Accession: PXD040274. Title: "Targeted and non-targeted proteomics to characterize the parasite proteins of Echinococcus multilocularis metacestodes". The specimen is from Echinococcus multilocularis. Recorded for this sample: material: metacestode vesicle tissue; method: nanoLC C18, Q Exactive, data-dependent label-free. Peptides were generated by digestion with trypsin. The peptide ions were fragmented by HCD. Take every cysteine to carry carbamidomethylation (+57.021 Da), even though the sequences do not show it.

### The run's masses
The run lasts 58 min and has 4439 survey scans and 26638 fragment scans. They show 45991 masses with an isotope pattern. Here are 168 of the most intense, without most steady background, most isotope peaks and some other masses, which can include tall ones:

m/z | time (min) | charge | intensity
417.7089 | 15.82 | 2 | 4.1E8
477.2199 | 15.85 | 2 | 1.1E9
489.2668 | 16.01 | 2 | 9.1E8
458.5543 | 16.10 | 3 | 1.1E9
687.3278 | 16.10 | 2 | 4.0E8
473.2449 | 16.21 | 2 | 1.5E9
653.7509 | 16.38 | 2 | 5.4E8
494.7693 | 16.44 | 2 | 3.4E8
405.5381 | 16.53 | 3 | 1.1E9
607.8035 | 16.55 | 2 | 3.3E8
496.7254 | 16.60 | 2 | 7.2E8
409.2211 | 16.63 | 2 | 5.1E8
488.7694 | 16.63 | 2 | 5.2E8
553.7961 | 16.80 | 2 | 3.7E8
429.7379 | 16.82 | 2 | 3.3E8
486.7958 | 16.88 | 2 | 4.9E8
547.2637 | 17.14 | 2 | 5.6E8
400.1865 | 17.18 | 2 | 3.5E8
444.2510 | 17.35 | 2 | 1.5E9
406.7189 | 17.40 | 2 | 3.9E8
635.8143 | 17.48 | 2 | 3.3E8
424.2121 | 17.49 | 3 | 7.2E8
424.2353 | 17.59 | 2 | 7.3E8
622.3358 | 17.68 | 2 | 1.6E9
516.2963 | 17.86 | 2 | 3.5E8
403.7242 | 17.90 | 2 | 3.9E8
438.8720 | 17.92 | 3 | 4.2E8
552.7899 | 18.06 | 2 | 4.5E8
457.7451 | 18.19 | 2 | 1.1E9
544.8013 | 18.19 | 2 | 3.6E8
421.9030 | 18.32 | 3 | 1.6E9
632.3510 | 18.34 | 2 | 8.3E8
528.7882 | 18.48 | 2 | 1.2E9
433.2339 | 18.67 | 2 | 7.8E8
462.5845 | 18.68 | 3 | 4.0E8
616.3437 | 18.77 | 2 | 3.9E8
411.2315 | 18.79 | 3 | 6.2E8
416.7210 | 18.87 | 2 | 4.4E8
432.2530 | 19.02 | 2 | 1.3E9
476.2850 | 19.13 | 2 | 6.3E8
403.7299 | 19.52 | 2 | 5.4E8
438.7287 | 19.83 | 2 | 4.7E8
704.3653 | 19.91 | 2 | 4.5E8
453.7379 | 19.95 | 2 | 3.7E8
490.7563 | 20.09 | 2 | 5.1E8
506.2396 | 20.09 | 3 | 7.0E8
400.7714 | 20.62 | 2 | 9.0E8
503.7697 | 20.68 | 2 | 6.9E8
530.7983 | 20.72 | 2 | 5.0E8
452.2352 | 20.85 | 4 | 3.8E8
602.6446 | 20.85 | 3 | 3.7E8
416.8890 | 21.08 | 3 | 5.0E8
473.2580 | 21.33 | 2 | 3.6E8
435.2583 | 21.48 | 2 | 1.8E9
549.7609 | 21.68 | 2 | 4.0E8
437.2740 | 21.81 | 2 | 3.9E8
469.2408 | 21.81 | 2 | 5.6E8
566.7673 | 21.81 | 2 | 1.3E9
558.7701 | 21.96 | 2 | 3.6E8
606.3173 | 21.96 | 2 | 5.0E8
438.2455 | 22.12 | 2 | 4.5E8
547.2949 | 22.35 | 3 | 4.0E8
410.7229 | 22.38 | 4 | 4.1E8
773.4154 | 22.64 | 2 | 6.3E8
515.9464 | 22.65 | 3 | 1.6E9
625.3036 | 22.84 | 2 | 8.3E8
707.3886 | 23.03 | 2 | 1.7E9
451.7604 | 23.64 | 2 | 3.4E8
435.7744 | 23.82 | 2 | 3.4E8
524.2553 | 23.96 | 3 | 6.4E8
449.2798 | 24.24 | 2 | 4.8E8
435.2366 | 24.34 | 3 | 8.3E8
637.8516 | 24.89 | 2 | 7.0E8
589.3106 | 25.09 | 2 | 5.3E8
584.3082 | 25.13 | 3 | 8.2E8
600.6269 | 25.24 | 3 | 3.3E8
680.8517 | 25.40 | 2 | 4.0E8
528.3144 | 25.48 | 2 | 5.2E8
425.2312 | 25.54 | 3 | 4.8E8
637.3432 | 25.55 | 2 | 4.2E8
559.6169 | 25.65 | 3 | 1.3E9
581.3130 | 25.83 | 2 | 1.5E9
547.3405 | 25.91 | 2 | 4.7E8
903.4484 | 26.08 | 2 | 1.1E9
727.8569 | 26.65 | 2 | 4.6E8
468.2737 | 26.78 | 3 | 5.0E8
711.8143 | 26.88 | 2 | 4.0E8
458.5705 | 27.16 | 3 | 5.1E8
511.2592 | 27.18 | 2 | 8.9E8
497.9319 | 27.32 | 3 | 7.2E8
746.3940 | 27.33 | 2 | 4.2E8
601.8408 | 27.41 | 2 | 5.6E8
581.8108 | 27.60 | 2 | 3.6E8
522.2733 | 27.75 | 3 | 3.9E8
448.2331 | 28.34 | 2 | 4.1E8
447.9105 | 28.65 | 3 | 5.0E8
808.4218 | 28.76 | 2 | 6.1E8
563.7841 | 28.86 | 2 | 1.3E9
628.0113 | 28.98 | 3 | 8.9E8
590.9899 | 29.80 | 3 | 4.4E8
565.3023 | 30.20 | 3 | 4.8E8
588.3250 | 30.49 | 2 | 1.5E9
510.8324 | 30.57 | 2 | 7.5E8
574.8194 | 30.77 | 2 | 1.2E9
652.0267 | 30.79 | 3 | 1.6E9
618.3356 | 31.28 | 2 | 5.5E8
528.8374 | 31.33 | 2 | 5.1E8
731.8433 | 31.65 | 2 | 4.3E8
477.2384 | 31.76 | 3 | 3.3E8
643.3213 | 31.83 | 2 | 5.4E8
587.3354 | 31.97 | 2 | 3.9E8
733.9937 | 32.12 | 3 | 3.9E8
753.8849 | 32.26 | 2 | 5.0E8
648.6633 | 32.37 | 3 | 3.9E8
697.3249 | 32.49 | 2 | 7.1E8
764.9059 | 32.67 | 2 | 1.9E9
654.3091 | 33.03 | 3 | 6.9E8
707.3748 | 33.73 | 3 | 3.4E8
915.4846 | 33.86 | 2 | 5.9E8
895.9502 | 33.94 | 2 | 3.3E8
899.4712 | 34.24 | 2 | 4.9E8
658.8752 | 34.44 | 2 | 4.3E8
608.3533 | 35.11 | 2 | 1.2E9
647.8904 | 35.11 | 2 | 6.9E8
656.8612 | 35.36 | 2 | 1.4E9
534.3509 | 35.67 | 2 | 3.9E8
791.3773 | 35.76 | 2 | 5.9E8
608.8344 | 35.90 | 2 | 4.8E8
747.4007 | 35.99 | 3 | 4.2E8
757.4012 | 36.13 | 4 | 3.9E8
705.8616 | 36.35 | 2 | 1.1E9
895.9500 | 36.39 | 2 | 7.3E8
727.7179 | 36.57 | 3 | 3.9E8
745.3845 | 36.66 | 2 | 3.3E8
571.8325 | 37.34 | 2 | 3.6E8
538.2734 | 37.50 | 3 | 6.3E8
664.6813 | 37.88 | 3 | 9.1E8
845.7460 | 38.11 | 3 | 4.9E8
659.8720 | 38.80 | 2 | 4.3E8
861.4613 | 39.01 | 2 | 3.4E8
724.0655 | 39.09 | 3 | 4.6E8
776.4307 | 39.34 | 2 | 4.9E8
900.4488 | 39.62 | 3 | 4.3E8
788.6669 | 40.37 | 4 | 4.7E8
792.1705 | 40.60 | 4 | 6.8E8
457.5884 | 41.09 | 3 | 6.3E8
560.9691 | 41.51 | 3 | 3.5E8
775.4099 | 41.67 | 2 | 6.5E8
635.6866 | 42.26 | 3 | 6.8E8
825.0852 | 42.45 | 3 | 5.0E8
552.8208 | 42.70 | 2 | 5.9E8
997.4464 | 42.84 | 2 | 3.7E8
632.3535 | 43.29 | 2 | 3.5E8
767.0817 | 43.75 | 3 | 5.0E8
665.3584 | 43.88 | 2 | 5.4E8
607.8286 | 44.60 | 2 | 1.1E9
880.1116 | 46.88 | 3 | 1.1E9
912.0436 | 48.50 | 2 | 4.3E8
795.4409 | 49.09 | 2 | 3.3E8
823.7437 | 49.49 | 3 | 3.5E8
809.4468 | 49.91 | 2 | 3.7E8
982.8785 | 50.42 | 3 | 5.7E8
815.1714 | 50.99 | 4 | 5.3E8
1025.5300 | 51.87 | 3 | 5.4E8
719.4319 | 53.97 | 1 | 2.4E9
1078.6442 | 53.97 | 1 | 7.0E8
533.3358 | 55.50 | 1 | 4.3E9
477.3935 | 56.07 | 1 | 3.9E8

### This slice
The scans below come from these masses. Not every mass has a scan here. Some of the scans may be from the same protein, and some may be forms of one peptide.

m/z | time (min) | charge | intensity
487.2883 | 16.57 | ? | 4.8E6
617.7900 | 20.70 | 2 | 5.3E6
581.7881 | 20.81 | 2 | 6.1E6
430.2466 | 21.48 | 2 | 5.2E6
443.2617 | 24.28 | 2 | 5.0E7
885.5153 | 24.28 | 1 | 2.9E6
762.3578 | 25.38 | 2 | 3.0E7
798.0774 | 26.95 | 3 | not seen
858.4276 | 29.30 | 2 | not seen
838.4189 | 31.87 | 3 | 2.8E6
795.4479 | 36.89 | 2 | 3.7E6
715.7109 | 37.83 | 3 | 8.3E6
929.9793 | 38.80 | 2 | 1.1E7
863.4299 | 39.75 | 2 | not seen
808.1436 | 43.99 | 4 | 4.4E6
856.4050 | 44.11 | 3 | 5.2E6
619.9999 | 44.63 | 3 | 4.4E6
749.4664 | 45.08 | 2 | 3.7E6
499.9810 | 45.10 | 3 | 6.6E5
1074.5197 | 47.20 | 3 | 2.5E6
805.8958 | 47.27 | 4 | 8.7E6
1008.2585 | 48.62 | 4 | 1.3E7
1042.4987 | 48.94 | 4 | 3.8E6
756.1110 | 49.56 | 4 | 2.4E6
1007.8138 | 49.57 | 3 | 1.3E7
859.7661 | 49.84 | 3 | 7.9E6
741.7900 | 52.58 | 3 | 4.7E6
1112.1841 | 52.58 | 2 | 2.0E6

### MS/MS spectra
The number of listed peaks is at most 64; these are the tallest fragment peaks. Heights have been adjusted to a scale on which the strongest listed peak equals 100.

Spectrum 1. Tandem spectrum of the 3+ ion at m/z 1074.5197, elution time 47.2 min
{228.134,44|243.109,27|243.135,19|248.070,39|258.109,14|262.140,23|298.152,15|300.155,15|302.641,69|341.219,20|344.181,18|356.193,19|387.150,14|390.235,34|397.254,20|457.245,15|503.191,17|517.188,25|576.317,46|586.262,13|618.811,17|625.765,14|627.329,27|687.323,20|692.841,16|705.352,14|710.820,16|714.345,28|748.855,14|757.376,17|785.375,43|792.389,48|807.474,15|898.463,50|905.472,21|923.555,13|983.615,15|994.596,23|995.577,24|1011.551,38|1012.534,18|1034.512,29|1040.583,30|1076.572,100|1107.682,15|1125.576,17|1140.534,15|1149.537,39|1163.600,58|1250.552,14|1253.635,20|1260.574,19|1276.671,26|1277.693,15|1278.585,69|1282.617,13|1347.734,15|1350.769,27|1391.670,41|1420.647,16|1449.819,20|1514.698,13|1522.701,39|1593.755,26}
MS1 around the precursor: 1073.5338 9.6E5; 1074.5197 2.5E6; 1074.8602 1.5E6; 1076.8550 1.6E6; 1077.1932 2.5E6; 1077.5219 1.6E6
Annotated peaks:
* 228.134 = internal LN
* 243.109 = internal NQ
* 243.135 = internal EL
* 258.109 = internal EQ
* 262.140 = y(2)
* 341.219 = internal LLN
* 344.181 = y(5)-H2O++
* 356.193 = internal LNQ
* 387.150 = internal EEQ
* 390.235 = y(3)
* 457.245 = b(5)
* 503.191 = internal NQME
* 576.317 = y(4)
* 618.811 = b(12)-NH3++
* 627.329 = b(12)++
* 687.323 = y(11)-H2O++
* 692.841 = b(13)++
* 705.352 = y(5)
* 714.345 = b(7)
* 748.855 = b(14)-NH3++
* 757.376 = b(14)++
* 785.375 = b(8)
* 792.389 = y(6)
* 898.463 = b(9)
* 905.472 = y(7)
* 1011.551 = b(10)
* 1034.512 = y(8)
* 1125.576 = b(11)
* 1149.537 = y(9)
* 1253.635 = b(12)
* 1260.574 = y(10)-H2O
* 1278.585 = y(10)
* 1391.670 = y(11)
* 1522.701 = y(12)
* 1593.755 = y(13)
Possible identities:
1. AKGAEEQALLNQMELAMLEDELSEWKDK isolated at M+2 [90%]

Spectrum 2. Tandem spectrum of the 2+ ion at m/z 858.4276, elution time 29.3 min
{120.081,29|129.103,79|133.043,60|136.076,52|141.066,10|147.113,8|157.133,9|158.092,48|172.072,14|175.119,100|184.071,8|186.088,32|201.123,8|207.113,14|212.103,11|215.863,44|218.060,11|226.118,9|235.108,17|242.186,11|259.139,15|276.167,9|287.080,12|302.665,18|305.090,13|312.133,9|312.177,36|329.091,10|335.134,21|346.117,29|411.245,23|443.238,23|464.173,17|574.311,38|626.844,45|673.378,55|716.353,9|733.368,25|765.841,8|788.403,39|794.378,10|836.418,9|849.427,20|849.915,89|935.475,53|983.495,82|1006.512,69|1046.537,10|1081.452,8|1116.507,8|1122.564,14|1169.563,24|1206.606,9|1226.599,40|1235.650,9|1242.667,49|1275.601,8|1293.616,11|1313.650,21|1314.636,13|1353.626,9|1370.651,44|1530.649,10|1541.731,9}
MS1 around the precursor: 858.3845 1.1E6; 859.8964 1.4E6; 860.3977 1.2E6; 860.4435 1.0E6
Annotated peaks:
* 120.081 = imm(F)
* 136.076 = imm(Y)
* 158.092 = y(1)-NH3
* 172.072 = b(2)
* 175.119 = y(1)
* 259.139 = y(2)-NH3
* 276.167 = y(2)
* 335.134 = b(3)
* 464.173 = b(4)
* 626.844 = y(11)++
* 733.368 = b(6)
* 849.427 = parent-H2O++
* 849.915 = parent-NH3++
* 983.495 = y(9)
* 1122.564 = y(10)-NH3
* 1206.606 = b(11)
* 1235.650 = y(11)-NH3
* 1275.601 = b(12)-H2O
* 1293.616 = b(12)
* 1541.731 = b(14)
Possible identities:
1. NGYELRPYAAASFTR [99%]

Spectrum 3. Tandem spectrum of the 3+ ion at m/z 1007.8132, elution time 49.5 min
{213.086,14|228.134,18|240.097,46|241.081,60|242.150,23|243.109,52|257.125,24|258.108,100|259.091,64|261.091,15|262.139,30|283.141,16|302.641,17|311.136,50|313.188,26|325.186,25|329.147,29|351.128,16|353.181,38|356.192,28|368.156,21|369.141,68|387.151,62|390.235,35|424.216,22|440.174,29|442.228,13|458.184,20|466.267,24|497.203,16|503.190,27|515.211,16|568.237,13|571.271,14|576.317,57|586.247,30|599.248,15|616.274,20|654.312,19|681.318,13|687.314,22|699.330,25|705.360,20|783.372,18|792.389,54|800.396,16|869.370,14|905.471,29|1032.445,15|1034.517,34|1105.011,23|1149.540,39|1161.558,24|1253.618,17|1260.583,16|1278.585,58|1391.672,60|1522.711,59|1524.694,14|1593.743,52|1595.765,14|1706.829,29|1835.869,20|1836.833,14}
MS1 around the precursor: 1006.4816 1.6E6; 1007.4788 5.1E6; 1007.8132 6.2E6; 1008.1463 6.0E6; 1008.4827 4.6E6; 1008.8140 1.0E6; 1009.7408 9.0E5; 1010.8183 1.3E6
Annotated peaks:
* 228.134 = internal LN
* 240.097 = b(3)-H2O
* 241.081 = internal EE-H2O
* 243.109 = internal NQ
* 258.108 = b(3)
* 259.091 = internal EE
* 261.091 = internal ME
* 262.139 = y(2)
* 311.136 = internal EQA-H2O
* 313.188 = internal QAL
* 329.147 = internal EQA
* 353.181 = y(5)++
* 356.192 = internal LNQ
* 369.141 = b(4)-H2O
* 387.151 = b(4)
* 390.235 = y(3)
* 442.228 = internal EQAL
* 497.203 = b(5)-H2O
* 503.190 = internal NQME
* 515.211 = b(5)
* 568.237 = b(6)-H2O
* 576.317 = y(4)
* 586.247 = b(6)
* 681.318 = b(7)-H2O
* 699.330 = b(7)
* 705.360 = y(5)
* 792.389 = y(6)
* 905.471 = y(7)
* 1034.517 = y(8)
* 1105.011 = y(18)++
* 1149.540 = y(9)
* 1161.558 = y(19)++
* 1253.618 = y(21)++
* 1260.583 = y(10)-H2O
* 1278.585 = y(10)
* 1391.672 = y(11)
* 1522.711 = y(12)
* 1593.743 = y(13)
* 1706.829 = y(14)
* 1835.869 = y(15)
Possible identities:
1. GAEEQALLNQMELAMLEDELSEWKDK isolated at M+1 [99%]

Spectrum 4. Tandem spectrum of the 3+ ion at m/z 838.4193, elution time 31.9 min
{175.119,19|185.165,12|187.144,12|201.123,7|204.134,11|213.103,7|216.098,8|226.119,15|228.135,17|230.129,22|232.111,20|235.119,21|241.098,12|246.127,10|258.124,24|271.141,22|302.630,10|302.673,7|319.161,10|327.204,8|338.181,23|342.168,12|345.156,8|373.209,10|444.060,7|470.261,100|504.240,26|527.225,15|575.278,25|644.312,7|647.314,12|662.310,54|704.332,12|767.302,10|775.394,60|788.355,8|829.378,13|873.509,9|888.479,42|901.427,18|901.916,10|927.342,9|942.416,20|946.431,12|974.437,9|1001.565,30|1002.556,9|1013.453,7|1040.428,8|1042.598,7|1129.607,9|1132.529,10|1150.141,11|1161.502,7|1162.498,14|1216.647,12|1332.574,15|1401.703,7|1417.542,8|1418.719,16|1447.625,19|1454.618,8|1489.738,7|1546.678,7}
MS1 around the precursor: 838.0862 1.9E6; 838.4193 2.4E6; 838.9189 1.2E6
Annotated peaks:
* 271.141 = b(3)
* 373.209 = y(3)
* 470.261 = y(4)
* 901.427 = y(16)++
* 974.437 = y(9)
* 1454.618 = y(13)
Possible identities:
1. GNVQVVIPHLTESYSSSQDPPEK isolated at M+2 [65%]

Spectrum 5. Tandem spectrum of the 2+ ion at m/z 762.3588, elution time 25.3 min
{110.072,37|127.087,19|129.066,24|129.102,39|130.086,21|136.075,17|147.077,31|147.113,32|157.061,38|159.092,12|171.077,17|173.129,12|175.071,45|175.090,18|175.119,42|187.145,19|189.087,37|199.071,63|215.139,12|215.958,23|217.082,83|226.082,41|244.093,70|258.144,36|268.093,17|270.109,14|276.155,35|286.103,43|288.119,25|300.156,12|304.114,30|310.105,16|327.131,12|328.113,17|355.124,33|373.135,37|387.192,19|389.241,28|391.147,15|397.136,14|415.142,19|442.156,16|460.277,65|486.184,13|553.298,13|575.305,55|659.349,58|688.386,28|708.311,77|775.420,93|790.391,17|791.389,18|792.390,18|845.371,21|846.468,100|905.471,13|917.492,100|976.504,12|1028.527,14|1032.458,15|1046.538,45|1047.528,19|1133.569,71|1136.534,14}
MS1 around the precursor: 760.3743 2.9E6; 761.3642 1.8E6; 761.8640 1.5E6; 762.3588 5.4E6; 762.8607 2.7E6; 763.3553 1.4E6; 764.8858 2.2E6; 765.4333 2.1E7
Annotated peaks:
* 129.102 = y(1)-H2O
* 130.086 = y(1)-NH3
* 147.077 = a(2)
* 147.113 = y(1)
* 157.061 = b(2)-H2O
* 175.071 = b(2)
* 189.087 = internal SE-CO
* 199.071 = internal SE-H2O
* 217.082 = internal SE
* 244.093 = b(3)-H2O
* 258.144 = y(2)-H2O
* 270.109 = internal SEA-H2O
* 276.155 = y(2)
* 286.103 = internal SSE-H2O
* 288.119 = internal SEA
* 300.156 = internal IDA
* 304.114 = internal SSE
* 373.135 = b(4)-H2O
* 389.241 = y(3)
* 391.147 = b(4)
* 460.277 = y(4)
* 575.305 = y(5)
* 688.386 = y(6)
* 775.420 = y(7)
* 917.492 = y(9)
* 1028.527 = y(10)-H2O
* 1046.538 = y(10)
* 1133.569 = y(11)
Possible identities:
1. SSSESEAASIDALEK [99%]

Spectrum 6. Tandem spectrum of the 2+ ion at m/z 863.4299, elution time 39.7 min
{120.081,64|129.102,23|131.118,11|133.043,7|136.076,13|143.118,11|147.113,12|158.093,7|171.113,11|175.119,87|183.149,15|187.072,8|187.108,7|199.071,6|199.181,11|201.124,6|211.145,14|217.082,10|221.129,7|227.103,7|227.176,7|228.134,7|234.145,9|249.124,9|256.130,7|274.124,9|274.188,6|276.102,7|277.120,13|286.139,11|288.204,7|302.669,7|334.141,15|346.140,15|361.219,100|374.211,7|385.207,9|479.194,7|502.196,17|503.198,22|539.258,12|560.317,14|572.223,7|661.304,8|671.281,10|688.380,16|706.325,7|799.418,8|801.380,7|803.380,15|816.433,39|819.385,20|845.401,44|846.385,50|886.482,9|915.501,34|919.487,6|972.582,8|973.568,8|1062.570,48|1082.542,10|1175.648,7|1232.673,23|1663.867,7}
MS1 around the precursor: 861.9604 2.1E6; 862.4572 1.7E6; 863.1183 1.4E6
Annotated peaks:
* 120.081 = imm(F)
* 158.093 = y(1)-NH3
* 175.119 = y(1)
* 199.071 = b(2)-H2O
* 217.082 = b(2)
* 288.204 = y(2)
* 334.141 = internal FEG
* 346.140 = b(3)-H2O
* 560.317 = y(5)
* 688.380 = y(6)
* 816.433 = y(7)
* 915.501 = y(8)
* 1062.570 = y(9)
* 1175.648 = y(10)
* 1232.673 = y(11)
Possible identities:
1. DTFEGLFVQQSNALR isolated at M+1 [90%]

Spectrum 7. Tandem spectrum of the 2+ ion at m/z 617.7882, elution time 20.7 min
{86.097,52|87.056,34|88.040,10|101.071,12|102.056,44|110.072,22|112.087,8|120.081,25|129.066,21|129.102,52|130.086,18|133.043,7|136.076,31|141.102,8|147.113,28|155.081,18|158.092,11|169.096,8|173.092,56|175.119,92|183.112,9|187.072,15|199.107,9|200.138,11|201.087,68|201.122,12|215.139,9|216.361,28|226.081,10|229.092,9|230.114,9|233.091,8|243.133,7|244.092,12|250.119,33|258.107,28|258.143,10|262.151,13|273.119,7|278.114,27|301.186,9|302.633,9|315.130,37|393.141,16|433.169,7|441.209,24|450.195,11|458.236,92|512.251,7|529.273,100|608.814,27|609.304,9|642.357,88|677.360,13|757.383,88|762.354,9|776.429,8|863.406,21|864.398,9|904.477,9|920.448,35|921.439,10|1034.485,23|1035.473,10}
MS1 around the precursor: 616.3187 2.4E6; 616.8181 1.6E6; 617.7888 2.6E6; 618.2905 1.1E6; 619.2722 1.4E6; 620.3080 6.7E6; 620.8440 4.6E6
Annotated peaks:
* 86.097 = imm(L/I)
* 87.056 = imm(N)
* 88.040 = imm(D)
* 102.056 = imm(E)
* 112.087 = imm(R-NH3)
* 136.076 = imm(Y)
* 141.102 = internal AP-CO
* 158.092 = y(1)-NH3
* 169.096 = internal AP
* 173.092 = a(2)
* 175.119 = y(1)
* 187.072 = internal AD
* 201.087 = b(2)
* 226.081 = internal EN-H2O
* 244.092 = internal EN
* 250.119 = internal NY-CO
* 273.119 = y(2)-NH3
* 278.114 = internal NY
* 315.130 = b(3)
* 393.141 = internal NYD
* 441.209 = y(4)-NH3
* 458.236 = y(4)
* 512.251 = y(5)-NH3
* 529.273 = y(5)
* 642.357 = y(6)
* 757.383 = y(7)
* 920.448 = y(8)
* 1034.485 = y(9)
Possible identities:
1. AENYDIAPADR [99%]

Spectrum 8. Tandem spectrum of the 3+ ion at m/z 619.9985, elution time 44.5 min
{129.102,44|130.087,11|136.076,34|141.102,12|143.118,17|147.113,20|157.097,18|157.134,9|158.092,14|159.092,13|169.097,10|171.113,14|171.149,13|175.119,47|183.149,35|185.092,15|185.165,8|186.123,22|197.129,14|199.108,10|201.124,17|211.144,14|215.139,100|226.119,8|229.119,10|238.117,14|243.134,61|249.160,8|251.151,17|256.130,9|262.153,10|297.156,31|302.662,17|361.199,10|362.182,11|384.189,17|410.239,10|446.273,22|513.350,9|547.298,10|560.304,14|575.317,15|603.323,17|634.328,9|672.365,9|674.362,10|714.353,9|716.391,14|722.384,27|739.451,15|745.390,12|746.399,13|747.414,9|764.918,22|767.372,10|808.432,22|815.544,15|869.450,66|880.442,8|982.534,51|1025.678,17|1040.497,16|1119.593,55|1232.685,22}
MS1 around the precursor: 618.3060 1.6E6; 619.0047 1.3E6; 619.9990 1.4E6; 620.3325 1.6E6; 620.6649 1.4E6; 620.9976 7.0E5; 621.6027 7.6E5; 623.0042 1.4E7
Annotated peaks:
* 141.102 = internal PA-CO
* 157.097 = internal SP-CO
* 158.092 = y(1)-NH3
* 169.097 = internal PA
* 175.119 = y(1)
* 185.092 = internal SP
* 201.124 = internal LS
* 215.139 = a(2)
* 238.117 = internal SPA-H2O
* 243.134 = b(2)
* 251.151 = internal LH
* 256.130 = internal SPA
* 262.153 = y(2)
* 297.156 = internal PAQ
* 384.189 = internal SPAQ
* 410.239 = internal PAQL
* 446.273 = y(4)
* 547.298 = internal PAQLH
* 560.304 = y(9)++
* 575.317 = y(5)
* 672.365 = y(11)-NH3++
* 716.391 = y(12)++
* 722.384 = y(6)
* 764.918 = y(13)++
* 808.432 = y(14)++
* 869.450 = y(7)
* 982.534 = y(8)
* 1119.593 = y(9)
* 1232.685 = y(10)
Possible identities:
1. LESPAQLHLFFEALSR [99%]

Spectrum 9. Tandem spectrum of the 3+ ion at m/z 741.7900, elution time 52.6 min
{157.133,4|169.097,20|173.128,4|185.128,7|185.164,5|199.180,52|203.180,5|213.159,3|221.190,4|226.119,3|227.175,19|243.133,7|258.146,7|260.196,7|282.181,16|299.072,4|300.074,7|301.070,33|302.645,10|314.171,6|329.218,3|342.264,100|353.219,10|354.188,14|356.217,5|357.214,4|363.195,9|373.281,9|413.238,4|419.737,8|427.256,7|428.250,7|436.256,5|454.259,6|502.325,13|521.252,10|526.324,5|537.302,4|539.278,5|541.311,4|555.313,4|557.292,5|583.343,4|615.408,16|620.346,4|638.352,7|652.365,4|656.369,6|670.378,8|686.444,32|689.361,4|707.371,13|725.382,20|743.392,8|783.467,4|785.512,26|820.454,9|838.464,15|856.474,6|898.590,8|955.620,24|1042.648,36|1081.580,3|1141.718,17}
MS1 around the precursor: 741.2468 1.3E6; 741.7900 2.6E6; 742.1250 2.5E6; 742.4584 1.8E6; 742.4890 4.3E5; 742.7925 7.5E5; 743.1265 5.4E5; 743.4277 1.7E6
Annotated peaks:
* 199.180 = a(2)
* 227.175 = b(2)
* 258.146 = internal SGL
* 260.196 = y(2)
* 282.181 = internal IPA
* 314.171 = internal AIE
* 353.219 = internal PAIA
* 356.217 = internal IEL
* 357.214 = internal AIAT
* 373.281 = y(3)
* 413.238 = internal VAIE
* 427.256 = internal AIEL
* 502.325 = y(4)
* 555.313 = internal PAIATT
* 615.408 = y(5)
* 686.444 = y(6)
* 785.512 = y(7)
* 898.590 = y(8)
* 955.620 = y(9)
* 1042.648 = y(10)
* 1141.718 = y(11)
Possible identities:
1. IIPAIATTTSIVSGLVAIELLK [99%]

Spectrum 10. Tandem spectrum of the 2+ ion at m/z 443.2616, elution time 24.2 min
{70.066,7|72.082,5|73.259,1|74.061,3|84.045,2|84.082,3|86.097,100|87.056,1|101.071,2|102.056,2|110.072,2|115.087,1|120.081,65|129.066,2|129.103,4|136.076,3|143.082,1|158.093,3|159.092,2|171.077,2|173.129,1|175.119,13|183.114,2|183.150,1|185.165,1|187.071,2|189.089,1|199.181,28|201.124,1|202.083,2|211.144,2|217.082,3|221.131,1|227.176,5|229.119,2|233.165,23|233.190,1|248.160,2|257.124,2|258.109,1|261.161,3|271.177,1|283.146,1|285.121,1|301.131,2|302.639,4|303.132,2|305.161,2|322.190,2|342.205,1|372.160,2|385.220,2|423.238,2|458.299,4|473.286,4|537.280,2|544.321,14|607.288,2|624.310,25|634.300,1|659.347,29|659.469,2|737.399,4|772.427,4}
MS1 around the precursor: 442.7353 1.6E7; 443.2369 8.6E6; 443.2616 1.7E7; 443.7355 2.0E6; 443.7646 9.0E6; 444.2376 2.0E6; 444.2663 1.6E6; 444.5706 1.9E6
Annotated peaks:
* 86.097 = imm(L/I)
* 87.056 = imm(N)
* 115.087 = internal AA-CO
* 143.082 = internal AA
* 158.093 = y(1)-NH3
* 175.119 = y(1)
* 187.071 = internal DA
* 199.181 = a(2)
* 201.124 = internal LD-CO
* 227.176 = b(2)
* 229.119 = internal LD
* 257.124 = internal AAN
* 258.109 = internal DAA
* 271.177 = y(2)-NH3
* 342.205 = b(3)
* 385.220 = y(3)-NH3
* 473.286 = y(4)
* 544.321 = y(5)
* 659.347 = y(6)
* 772.427 = y(7)
Possible identities:
1. LLDAANLR [99%]

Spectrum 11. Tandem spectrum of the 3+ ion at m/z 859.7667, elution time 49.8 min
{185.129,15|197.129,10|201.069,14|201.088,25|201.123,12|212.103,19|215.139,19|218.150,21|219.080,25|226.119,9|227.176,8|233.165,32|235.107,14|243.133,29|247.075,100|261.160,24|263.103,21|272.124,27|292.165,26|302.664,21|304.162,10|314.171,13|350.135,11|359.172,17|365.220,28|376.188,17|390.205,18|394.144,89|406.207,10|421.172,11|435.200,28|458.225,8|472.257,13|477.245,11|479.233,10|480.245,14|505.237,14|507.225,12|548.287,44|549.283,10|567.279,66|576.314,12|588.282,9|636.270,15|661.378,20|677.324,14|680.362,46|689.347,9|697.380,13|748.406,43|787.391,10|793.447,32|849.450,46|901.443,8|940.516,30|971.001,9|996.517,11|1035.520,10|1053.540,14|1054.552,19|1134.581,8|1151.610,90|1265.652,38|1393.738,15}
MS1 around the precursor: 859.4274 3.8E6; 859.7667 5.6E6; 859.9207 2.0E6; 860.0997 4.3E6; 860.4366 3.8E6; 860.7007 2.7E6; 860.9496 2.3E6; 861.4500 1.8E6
Annotated peaks:
* 185.129 = internal LA
* 201.088 = internal AE
* 201.123 = y(2)-NH3
* 212.103 = internal NP
* 215.139 = internal LE-CO
* 218.150 = y(2)
* 219.080 = a(2)
* 227.176 = internal LI
* 233.165 = internal FL-CO
* 235.107 = internal AY
* 243.133 = internal LE
* 247.075 = b(2)
* 261.160 = internal FL
* 263.103 = internal DF
* 272.124 = internal AEA
* 292.165 = internal YK
* 314.171 = internal ELA
* 350.135 = internal SDF
* 359.172 = internal PNF
* 365.220 = y(3)
* 376.188 = internal DFL
* 390.205 = internal FLE
* 394.144 = b(3)
* 406.207 = internal YKN
* 421.172 = internal SDFA
* 472.257 = internal PNFL
* 477.245 = internal AYKN
* 479.233 = a(4)
* 480.245 = y(4)
* 507.225 = b(4)
* 567.279 = y(5)
* 576.314 = y(10)++
* 636.270 = b(5)
* 680.362 = y(6)
* 697.380 = y(12)++
* 793.447 = y(7)
* 940.516 = y(8)
* 971.001 = y(17)++
* 1035.520 = y(18)++
* 1054.552 = y(9)
* 1134.581 = y(10)-NH3
* 1151.610 = y(10)
* 1265.652 = y(11)
* 1393.738 = y(12)
Possible identities:
1. MDFLELAEAYKNPNFLISDFAK isolated at M+1 [99%]

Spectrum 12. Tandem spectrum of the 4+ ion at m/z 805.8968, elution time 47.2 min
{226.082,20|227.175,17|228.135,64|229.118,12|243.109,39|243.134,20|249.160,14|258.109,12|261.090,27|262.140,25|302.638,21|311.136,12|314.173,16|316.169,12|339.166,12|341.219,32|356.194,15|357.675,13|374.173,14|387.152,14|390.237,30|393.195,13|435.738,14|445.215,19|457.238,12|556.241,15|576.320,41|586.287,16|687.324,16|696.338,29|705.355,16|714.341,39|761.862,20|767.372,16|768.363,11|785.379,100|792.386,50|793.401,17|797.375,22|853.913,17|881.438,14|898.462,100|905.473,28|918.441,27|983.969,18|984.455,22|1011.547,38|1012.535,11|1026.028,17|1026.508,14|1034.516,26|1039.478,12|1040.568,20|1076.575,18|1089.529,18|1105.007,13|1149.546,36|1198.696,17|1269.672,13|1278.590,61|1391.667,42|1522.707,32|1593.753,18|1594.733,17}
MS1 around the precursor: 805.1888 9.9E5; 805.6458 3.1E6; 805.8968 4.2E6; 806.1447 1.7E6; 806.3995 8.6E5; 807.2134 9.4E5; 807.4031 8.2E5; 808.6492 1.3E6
Annotated peaks:
* 227.175 = internal LL
* 228.135 = internal LN
* 243.109 = internal NQ
* 243.134 = internal EL
* 258.109 = internal EQ
* 261.090 = internal ME
* 262.140 = y(2)
* 314.173 = internal ELA
* 316.169 = internal LAM
* 341.219 = internal LLN
* 356.194 = internal LNQ
* 357.675 = b(7)++
* 374.173 = internal MEL
* 387.152 = internal EEQ
* 390.237 = y(3)
* 393.195 = b(8)++
* 457.238 = b(5)
* 576.320 = y(4)
* 586.287 = b(6)
* 687.324 = y(11)-H2O++
* 696.338 = y(11)++
* 705.355 = y(5)
* 714.341 = b(7)
* 761.862 = y(12)++
* 767.372 = b(8)-H2O
* 768.363 = b(8)-NH3
* 785.379 = b(8)
* 792.386 = y(6)
* 797.375 = y(13)++
* 853.913 = y(14)++
* 881.438 = b(9)-NH3
* 898.462 = b(9)
* 905.473 = y(7)
* 918.441 = y(15)++
* 983.969 = y(16)++
* 1011.547 = b(10)
* 1034.516 = y(8)
* 1039.478 = y(17)-NH3++
* 1105.007 = y(18)++
* 1149.546 = y(9)
* 1278.590 = y(10)
* 1391.667 = y(11)
* 1522.707 = y(12)
* 1593.753 = y(13)
Possible identities:
1. AKGAEEQALLNQMELAMLEDELSEWKDK isolated at M+1 [99%]

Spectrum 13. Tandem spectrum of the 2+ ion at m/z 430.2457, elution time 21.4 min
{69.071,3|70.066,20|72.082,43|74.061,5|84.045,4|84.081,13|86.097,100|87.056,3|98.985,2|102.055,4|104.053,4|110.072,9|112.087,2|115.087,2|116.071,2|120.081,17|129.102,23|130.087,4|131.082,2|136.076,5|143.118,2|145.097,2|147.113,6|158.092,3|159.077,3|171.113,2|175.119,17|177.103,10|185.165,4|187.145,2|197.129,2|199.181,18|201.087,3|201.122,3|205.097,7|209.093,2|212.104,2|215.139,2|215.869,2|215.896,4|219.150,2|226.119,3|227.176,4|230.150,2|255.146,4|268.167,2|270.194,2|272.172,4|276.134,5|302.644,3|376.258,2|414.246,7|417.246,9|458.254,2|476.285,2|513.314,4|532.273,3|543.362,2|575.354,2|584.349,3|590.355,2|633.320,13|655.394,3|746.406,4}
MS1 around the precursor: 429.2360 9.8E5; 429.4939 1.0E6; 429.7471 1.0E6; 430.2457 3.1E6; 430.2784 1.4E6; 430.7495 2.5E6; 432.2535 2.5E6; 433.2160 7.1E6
Annotated peaks:
* 70.066 = imm(P)
* 72.082 = imm(V)
* 112.087 = imm(R-NH3)
* 120.081 = imm(F)
* 158.092 = y(1)-NH3
* 175.119 = y(1)
* 177.103 = a(2)
* 205.097 = b(2)
* 255.146 = y(2)-NH3
* 272.172 = y(2)
* 276.134 = b(3)
* 414.246 = y(4)
* 513.314 = y(5)
* 584.349 = y(6)
* 655.394 = y(7)
Possible identities:
1. GFAAVAAPR [85%]
2. ILTDIER [5%]
More than one peptide fits the precursor and some of the fragments.

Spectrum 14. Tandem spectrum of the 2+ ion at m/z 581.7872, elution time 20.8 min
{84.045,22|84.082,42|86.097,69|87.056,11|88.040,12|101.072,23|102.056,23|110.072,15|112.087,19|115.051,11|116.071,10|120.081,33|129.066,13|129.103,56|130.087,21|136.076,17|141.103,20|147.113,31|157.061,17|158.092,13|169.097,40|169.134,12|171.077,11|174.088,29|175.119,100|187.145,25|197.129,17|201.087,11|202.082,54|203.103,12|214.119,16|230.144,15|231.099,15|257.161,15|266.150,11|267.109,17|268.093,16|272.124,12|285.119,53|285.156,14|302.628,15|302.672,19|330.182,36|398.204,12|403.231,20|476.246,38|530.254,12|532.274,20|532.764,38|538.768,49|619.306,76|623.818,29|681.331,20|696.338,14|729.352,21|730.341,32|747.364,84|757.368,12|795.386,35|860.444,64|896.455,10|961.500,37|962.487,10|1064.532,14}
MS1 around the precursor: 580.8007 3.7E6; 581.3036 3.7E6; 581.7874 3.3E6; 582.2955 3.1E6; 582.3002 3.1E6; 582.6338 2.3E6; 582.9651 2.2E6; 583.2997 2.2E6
Annotated peaks:
* 84.045 = imm(E-H2O)
* 86.097 = imm(L/I)
* 87.056 = a(1)
* 88.040 = imm(D)
* 101.072 = imm(Q)
* 102.056 = imm(E)
* 112.087 = imm(R-NH3)
* 158.092 = y(1)-NH3
* 174.088 = a(2)
* 175.119 = y(1)
* 202.082 = b(2)
* 285.119 = b(3)-H2O
* 398.204 = b(4)-H2O
* 403.231 = y(3)
* 532.274 = y(4)
* 619.306 = y(5)
* 729.352 = y(6)-H2O
* 730.341 = y(6)-NH3
* 747.364 = y(6)
* 860.444 = y(7)
* 961.500 = y(8)
Possible identities:
1. NSTLQSEIDR [99%]

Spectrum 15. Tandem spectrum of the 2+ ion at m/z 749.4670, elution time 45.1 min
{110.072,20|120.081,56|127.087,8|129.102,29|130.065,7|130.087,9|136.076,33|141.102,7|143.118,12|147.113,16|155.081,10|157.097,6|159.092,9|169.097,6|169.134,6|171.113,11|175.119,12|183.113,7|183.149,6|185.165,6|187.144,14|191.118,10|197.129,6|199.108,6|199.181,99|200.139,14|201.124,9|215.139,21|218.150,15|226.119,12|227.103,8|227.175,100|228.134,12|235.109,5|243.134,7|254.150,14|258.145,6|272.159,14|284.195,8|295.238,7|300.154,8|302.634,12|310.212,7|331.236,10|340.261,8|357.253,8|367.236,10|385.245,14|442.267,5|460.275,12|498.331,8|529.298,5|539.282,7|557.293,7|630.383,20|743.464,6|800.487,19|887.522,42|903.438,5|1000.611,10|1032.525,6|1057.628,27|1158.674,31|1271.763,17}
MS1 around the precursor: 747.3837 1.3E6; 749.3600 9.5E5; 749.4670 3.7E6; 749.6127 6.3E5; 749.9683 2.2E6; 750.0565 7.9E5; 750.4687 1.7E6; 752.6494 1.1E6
Annotated peaks:
* 129.102 = y(1)-H2O
* 130.087 = y(1)-NH3
* 143.118 = internal GL-CO
* 147.113 = y(1)
* 171.113 = internal GL
* 187.144 = internal LT-CO
* 197.129 = internal LT-H2O
* 199.181 = a(2)
* 200.139 = y(2)-H2O
* 201.124 = y(2)-NH3
* 215.139 = internal LT
* 218.150 = y(2)
* 227.175 = b(2)
* 228.134 = internal GLG
* 243.134 = internal LE
* 254.150 = internal LTG-H2O
* 258.145 = internal GLS
* 272.159 = internal LTG
* 284.195 = internal LGL
* 300.154 = internal GLE
* 331.236 = y(3)
* 340.261 = b(3)
* 385.245 = internal LLTG
* 442.267 = y(4)-H2O
* 460.275 = y(4)
* 498.331 = b(5)
* 630.383 = y(6)
* 743.464 = y(7)
* 800.487 = y(8)
* 887.522 = y(9)
* 1000.611 = y(10)
* 1057.628 = y(11)
* 1158.674 = y(12)
* 1271.763 = y(13)
Possible identities:
1. ILLTGLSGLGLEIAK [99%]

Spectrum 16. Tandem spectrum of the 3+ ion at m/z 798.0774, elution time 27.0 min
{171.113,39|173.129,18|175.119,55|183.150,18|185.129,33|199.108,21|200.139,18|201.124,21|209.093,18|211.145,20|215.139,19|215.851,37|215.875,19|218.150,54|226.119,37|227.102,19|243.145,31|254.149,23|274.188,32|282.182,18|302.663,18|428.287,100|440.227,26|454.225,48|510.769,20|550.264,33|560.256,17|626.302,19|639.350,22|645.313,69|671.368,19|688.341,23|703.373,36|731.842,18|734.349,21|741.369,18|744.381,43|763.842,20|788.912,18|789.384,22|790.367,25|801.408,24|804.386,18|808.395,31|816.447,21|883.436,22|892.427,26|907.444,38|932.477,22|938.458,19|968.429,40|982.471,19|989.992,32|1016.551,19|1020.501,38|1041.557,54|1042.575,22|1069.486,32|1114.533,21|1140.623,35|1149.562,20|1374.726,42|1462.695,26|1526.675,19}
Annotated peaks:
* 171.113 = b(2)
* 200.139 = y(2)-H2O
* 201.124 = y(2)-NH3
* 218.150 = y(2)
* 282.182 = internal PLA
* 428.287 = y(4)
* 626.302 = b(12)++
* 639.350 = y(11)++
* 671.368 = y(6)
* 731.842 = b(14)-NH3++
* 804.386 = b(15)++
* 932.477 = y(17)++
* 982.471 = b(18)++
* 989.992 = y(18)++
* 1041.557 = y(9)
* 1114.533 = b(11)
* 1140.623 = y(10)
* 1462.695 = b(14)-NH3
Possible identities:
1. AVNKDVDETAAHVEQINEPLAK isolated at M+1 [90%]

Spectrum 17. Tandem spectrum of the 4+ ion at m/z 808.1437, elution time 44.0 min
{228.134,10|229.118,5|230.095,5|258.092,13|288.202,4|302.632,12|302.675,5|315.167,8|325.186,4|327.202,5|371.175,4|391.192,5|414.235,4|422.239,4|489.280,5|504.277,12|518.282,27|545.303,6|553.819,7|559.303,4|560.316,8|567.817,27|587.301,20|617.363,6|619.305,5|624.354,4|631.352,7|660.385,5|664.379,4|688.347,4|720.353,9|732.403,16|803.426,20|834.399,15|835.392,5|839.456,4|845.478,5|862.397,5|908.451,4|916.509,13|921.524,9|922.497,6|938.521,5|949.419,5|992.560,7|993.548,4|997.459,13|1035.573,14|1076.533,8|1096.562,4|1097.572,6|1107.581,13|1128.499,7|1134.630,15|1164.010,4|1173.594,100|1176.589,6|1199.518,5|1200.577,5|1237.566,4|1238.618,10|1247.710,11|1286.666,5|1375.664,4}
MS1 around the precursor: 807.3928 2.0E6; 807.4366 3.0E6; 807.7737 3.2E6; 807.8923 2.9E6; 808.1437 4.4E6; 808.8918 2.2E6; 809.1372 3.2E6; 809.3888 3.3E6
Annotated peaks:
* 288.202 = y(2)
* 414.235 = y(8)-H2O++
* 489.280 = y(4)
* 560.316 = y(5)
* 631.352 = y(6)
* 688.347 = y(12)++
* 732.403 = y(7)
* 845.478 = y(8)
* 992.560 = y(9)
* 1107.581 = y(10)
* 1238.618 = y(11)
* 1375.664 = y(12)
Possible identities:
1. ISINVVEFEKDDDSNFHMDFITAASNLR isolated at M+2 [75%]
2. ISINVVEFEKDDDSN[Deamidated]FHMDFITAASNLR isolated at M+1 [10%]
The extra dalton could be deamidation or an isotope peak.

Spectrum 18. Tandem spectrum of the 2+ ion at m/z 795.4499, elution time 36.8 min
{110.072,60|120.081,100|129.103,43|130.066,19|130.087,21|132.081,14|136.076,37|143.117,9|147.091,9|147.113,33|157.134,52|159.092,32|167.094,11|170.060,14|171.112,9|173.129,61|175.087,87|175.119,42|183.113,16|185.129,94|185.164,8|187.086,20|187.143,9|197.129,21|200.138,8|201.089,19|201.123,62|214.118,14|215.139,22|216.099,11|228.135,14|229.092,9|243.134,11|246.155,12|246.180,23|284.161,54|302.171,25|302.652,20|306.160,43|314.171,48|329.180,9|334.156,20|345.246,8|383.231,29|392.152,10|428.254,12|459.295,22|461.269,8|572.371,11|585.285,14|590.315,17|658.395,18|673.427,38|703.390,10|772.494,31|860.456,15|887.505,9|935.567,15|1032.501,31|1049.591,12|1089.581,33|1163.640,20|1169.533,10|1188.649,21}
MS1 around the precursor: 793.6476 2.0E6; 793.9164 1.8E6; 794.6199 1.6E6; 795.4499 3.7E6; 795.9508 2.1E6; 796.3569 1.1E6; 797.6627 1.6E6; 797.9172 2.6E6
Annotated peaks:
* 129.103 = y(1)-H2O
* 130.087 = y(1)-NH3
* 136.076 = imm(Y)
* 147.113 = y(1)
* 157.134 = a(2)
* 185.129 = b(2)
* 246.180 = y(2)
* 314.171 = b(3)
* 329.180 = internal TLN
* 345.246 = y(3)
* 459.295 = y(4)
* 572.371 = y(5)
* 673.427 = y(6)
* 703.390 = y(12)++
* 772.494 = y(7)
* 935.567 = y(8)
* 1049.591 = y(9)
* 1163.640 = y(10)
Possible identities:
1. LAELNNYVTLNVVK [99%]

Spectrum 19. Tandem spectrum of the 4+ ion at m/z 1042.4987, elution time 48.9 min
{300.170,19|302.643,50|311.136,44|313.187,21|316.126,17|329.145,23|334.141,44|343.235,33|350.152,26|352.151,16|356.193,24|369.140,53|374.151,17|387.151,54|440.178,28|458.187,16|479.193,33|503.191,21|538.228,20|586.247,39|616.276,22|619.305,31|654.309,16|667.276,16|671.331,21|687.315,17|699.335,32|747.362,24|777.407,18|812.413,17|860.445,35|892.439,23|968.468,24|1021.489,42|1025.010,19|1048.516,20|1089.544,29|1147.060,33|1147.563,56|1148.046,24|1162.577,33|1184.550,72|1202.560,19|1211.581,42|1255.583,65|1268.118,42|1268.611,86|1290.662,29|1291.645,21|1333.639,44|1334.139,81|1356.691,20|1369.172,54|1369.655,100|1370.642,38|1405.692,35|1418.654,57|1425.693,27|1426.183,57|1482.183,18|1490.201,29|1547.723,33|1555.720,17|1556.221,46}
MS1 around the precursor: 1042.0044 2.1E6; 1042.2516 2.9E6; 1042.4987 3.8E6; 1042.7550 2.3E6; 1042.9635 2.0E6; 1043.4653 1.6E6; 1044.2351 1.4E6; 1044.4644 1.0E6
Annotated peaks:
* 311.136 = internal EQA-H2O
* 313.187 = internal QAL
* 329.145 = internal EQA
* 356.193 = internal LNQ
* 369.140 = b(4)-H2O
* 374.151 = internal NQM
* 387.151 = b(4)
* 458.187 = internal AEEQ
* 503.191 = internal NQME
* 586.247 = b(6)
* 619.305 = y(5)
* 699.335 = b(7)
* 747.362 = y(6)
* 812.413 = b(8)
* 860.445 = y(7)
* 968.468 = y(16)++
* 1025.010 = y(17)++
* 1048.516 = y(9)
* 1089.544 = y(18)++
* 1147.060 = y(19)++
* 1147.563 = y(19)++ isotope
* 1162.577 = y(10)
* 1202.560 = y(20)-H2O++
* 1211.581 = y(20)++
* 1268.118 = y(21)++
* 1268.611 = y(21)++ isotope
* 1290.662 = y(11)
* 1333.639 = y(22)++
* 1334.139 = y(22)++ isotope
* 1369.172 = y(23)++
* 1369.655 = y(35)+++
* 1405.692 = y(12)
* 1425.693 = y(24)++
* 1426.183 = y(24)++ isotope
* 1490.201 = y(25)++
* 1555.720 = y(26)++
* 1556.221 = y(26)++ isotope
Possible identities:
1. GAEEQALLNQMELAMLEDELSEWKDKNSTLQSEIDR isolated at M+3 [45%]
2. GAEEQALLN[Deamidated]QMELAMLEDELSEWKDKNSTLQSEIDR isolated at M+2 [40%]
3. GAEEQALLNQ[Deamidated]MELAMLEDELSEWKDKNSTLQSEIDR isolated at M+2 [10%]
The extra dalton could be deamidation or an isotope peak.

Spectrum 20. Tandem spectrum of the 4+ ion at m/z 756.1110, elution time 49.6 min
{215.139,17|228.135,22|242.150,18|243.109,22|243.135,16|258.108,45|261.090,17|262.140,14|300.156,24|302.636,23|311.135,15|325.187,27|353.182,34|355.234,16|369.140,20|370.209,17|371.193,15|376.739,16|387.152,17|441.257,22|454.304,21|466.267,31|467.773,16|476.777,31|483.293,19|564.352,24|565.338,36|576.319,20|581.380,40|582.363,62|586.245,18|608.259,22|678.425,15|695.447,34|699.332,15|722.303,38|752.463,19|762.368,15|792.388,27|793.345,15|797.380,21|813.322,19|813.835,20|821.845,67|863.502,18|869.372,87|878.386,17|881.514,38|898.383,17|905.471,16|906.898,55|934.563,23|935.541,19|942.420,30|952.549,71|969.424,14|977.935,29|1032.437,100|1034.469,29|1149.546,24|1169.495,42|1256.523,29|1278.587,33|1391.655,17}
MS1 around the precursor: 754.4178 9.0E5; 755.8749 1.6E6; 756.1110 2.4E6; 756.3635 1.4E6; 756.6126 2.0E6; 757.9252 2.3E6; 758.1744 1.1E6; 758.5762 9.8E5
Annotated peaks:
* 258.108 = b(3)
* 262.140 = y(2)
* 353.182 = y(5)++
* 369.140 = b(4)-H2O
* 387.152 = b(4)
* 576.319 = y(4)
* 586.245 = b(6)
* 699.332 = b(7)
* 792.388 = y(6)
* 797.380 = y(13)++
* 905.471 = y(7)
* 1149.546 = y(9)
* 1278.587 = y(10)
* 1391.655 = y(11)
Possible identities:
1. GAEEQALLNQMELAMLEDELSEWKDK isolated at M+1 [90%]
2. GAEEQALLN[Deamidated]QMELAMLEDELSEWKDK [5%]
The extra dalton could be deamidation or an isotope peak.

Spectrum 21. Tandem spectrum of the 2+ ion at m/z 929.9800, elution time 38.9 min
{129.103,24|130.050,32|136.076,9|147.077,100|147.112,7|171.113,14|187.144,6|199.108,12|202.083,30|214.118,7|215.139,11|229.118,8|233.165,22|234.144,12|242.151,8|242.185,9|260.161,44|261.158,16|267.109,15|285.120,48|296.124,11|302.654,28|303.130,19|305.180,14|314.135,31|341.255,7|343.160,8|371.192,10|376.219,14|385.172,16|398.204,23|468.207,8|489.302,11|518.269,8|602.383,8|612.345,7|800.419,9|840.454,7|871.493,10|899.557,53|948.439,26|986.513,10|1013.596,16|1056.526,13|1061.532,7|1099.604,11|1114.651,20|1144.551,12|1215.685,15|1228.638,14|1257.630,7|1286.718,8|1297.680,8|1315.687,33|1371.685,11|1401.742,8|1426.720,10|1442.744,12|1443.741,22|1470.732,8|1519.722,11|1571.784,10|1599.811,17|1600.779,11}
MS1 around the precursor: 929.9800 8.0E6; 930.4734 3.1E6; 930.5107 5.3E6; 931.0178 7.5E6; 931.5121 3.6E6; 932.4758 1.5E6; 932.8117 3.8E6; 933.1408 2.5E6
Relative to scan 14, the neutral mass is about 696.39 Da heavier. The peaks in common include that scan's b(2). Moved by the same mass: that scan's y(1) to 871.493 (y(7) here), y(3) to 1099.604 (y(9) here), y(4) to 1228.638 (y(10) here), y(5) to 1315.687 (y(11) here), y(6) to 1443.741 (y(12) here).
Annotated peaks:
* 130.050 = y(1)-NH3
* 147.077 = y(1)
* 187.144 = internal TL-CO
* 202.083 = b(2)
* 214.118 = internal NV
* 215.139 = internal TL
* 229.118 = internal ID
* 242.151 = y(2)-H2O
* 260.161 = y(2)
* 285.120 = b(3)-H2O
* 303.130 = b(3)
* 343.160 = internal NVE
* 371.192 = y(3)-H2O
* 398.204 = b(4)-H2O
* 871.493 = y(7)
* 986.513 = y(8)
* 1099.604 = y(9)
* 1144.551 = b(10)
* 1228.638 = y(10)
* 1257.630 = b(11)
* 1297.680 = y(11)-H2O
* 1315.687 = y(11)
* 1371.685 = b(12)
* 1426.720 = y(12)-NH3
* 1443.741 = y(12)
* 1470.732 = b(13)
* 1599.811 = b(14)
Possible identities:
1. NSTLQSEIDRINVELQ [99%]
Another precursor seems to contribute: FLPTDATTNPSLILAASK (2+, m/z 930.51): y(1) 147.112, y(2) 234.144, b(2) 261.158, y(3) 305.180, y(4) 376.219, y(5) 489.302, y(6) 602.383, y(9) 899.557, y(10) 1013.596, y(11) 1114.651, y(12) 1215.685

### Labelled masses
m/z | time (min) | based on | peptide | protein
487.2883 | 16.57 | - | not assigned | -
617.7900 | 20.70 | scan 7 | AENYDIAPADR | E1 ubiquitin-activating enzyme (A0A068Y8K3)
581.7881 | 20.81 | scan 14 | NSTLQSEIDR | Tropomyosin (A0A068YHD3)
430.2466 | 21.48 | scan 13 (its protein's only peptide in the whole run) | GFAAVAAPR | 39S ribosomal protein L45 mitochondrial (A0A068YCX7) (rests on one peptide)
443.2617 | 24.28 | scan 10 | LLDAANLR | Tropomyosin (A0A068YHD3)
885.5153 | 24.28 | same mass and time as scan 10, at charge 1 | LLDAANLR | Tropomyosin (A0A068YHD3)
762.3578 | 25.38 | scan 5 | SSSESEAASIDALEK | Tropomyosin (A0A068YHD3)
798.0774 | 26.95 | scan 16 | AVNKDVDETAAHVEQINEPLAK isolated at M+1 | E1 ubiquitin-activating enzyme (A0A068Y8K3)
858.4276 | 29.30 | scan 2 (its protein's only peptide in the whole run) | NGYELRPYAAASFTR | Proteasome subunit beta (A0A068Y371) (rests on one peptide)
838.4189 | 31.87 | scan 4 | GNVQVVIPHLTESYSSSQDPPEK isolated at M+2 (uncertain) | E1 ubiquitin-activating enzyme (A0A068Y8K3), if the peptide is right
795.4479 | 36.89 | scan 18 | LAELNNYVTLNVVK | E1 ubiquitin-activating enzyme (A0A068Y8K3)
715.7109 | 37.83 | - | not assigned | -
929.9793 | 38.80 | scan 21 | NSTLQSEIDRINVELQ | Tropomyosin (A0A068YHD3)
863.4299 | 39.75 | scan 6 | DTFEGLFVQQSNALR isolated at M+1 | E1 ubiquitin-activating enzyme (A0A068Y8K3)
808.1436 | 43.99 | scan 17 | ISINVVEFEKDDDSNFHMDFITAASNLR isolated at M+2 (uncertain) | E1 ubiquitin-activating enzyme (A0A068Y8K3)
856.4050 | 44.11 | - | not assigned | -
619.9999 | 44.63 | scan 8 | LESPAQLHLFFEALSR | E1 ubiquitin-activating enzyme (A0A068Y8K3)
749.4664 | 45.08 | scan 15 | ILLTGLSGLGLEIAK | E1 ubiquitin-activating enzyme (A0A068Y8K3)
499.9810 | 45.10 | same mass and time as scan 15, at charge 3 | ILLTGLSGLGLEIAK | E1 ubiquitin-activating enzyme (A0A068Y8K3)
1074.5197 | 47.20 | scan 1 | AKGAEEQALLNQMELAMLEDELSEWKDK isolated at M+2 | Tropomyosin (A0A068YHD3)
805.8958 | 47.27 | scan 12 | AKGAEEQALLNQMELAMLEDELSEWKDK isolated at M+1 | Tropomyosin (A0A068YHD3)
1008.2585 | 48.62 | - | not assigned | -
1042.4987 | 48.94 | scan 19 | GAEEQALLNQMELAMLEDELSEWKDKNSTLQSEIDR isolated at M+3 (uncertain) | Tropomyosin (A0A068YHD3)
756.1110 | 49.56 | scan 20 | GAEEQALLNQMELAMLEDELSEWKDK isolated at M+1 | Tropomyosin (A0A068YHD3)
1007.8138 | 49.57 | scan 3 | GAEEQALLNQMELAMLEDELSEWKDK isolated at M+1 | Tropomyosin (A0A068YHD3)
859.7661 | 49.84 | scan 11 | MDFLELAEAYKNPNFLISDFAK isolated at M+1 | E1 ubiquitin-activating enzyme (A0A068Y8K3)
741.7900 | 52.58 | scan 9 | IIPAIATTTSIVSGLVAIELLK | E1 ubiquitin-activating enzyme (A0A068Y8K3)
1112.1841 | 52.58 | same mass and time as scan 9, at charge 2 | IIPAIATTTSIVSGLVAIELLK | E1 ubiquitin-activating enzyme (A0A068Y8K3)

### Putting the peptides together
- Scans 1, 3, 5, 10, 12, 14, 19, 20 and 21: 7 peptides of Tropomyosin (EmuJ_000943600, A0A068YHD3). These scans cover residues 167-181 and 189-240 of its 240 residues.
- Scans 6, 7, 8, 9, 11, 15, 16, 17 and 18: 9 peptides of E1 ubiquitin-activating enzyme (EmuJ_000711500, A0A068Y8K3). These scans cover residues 70-84, 130-143, 309-346, 372-393, 675-689, 868-906 and 916-937 of its 1085 residues. Scan 4 may belong here too.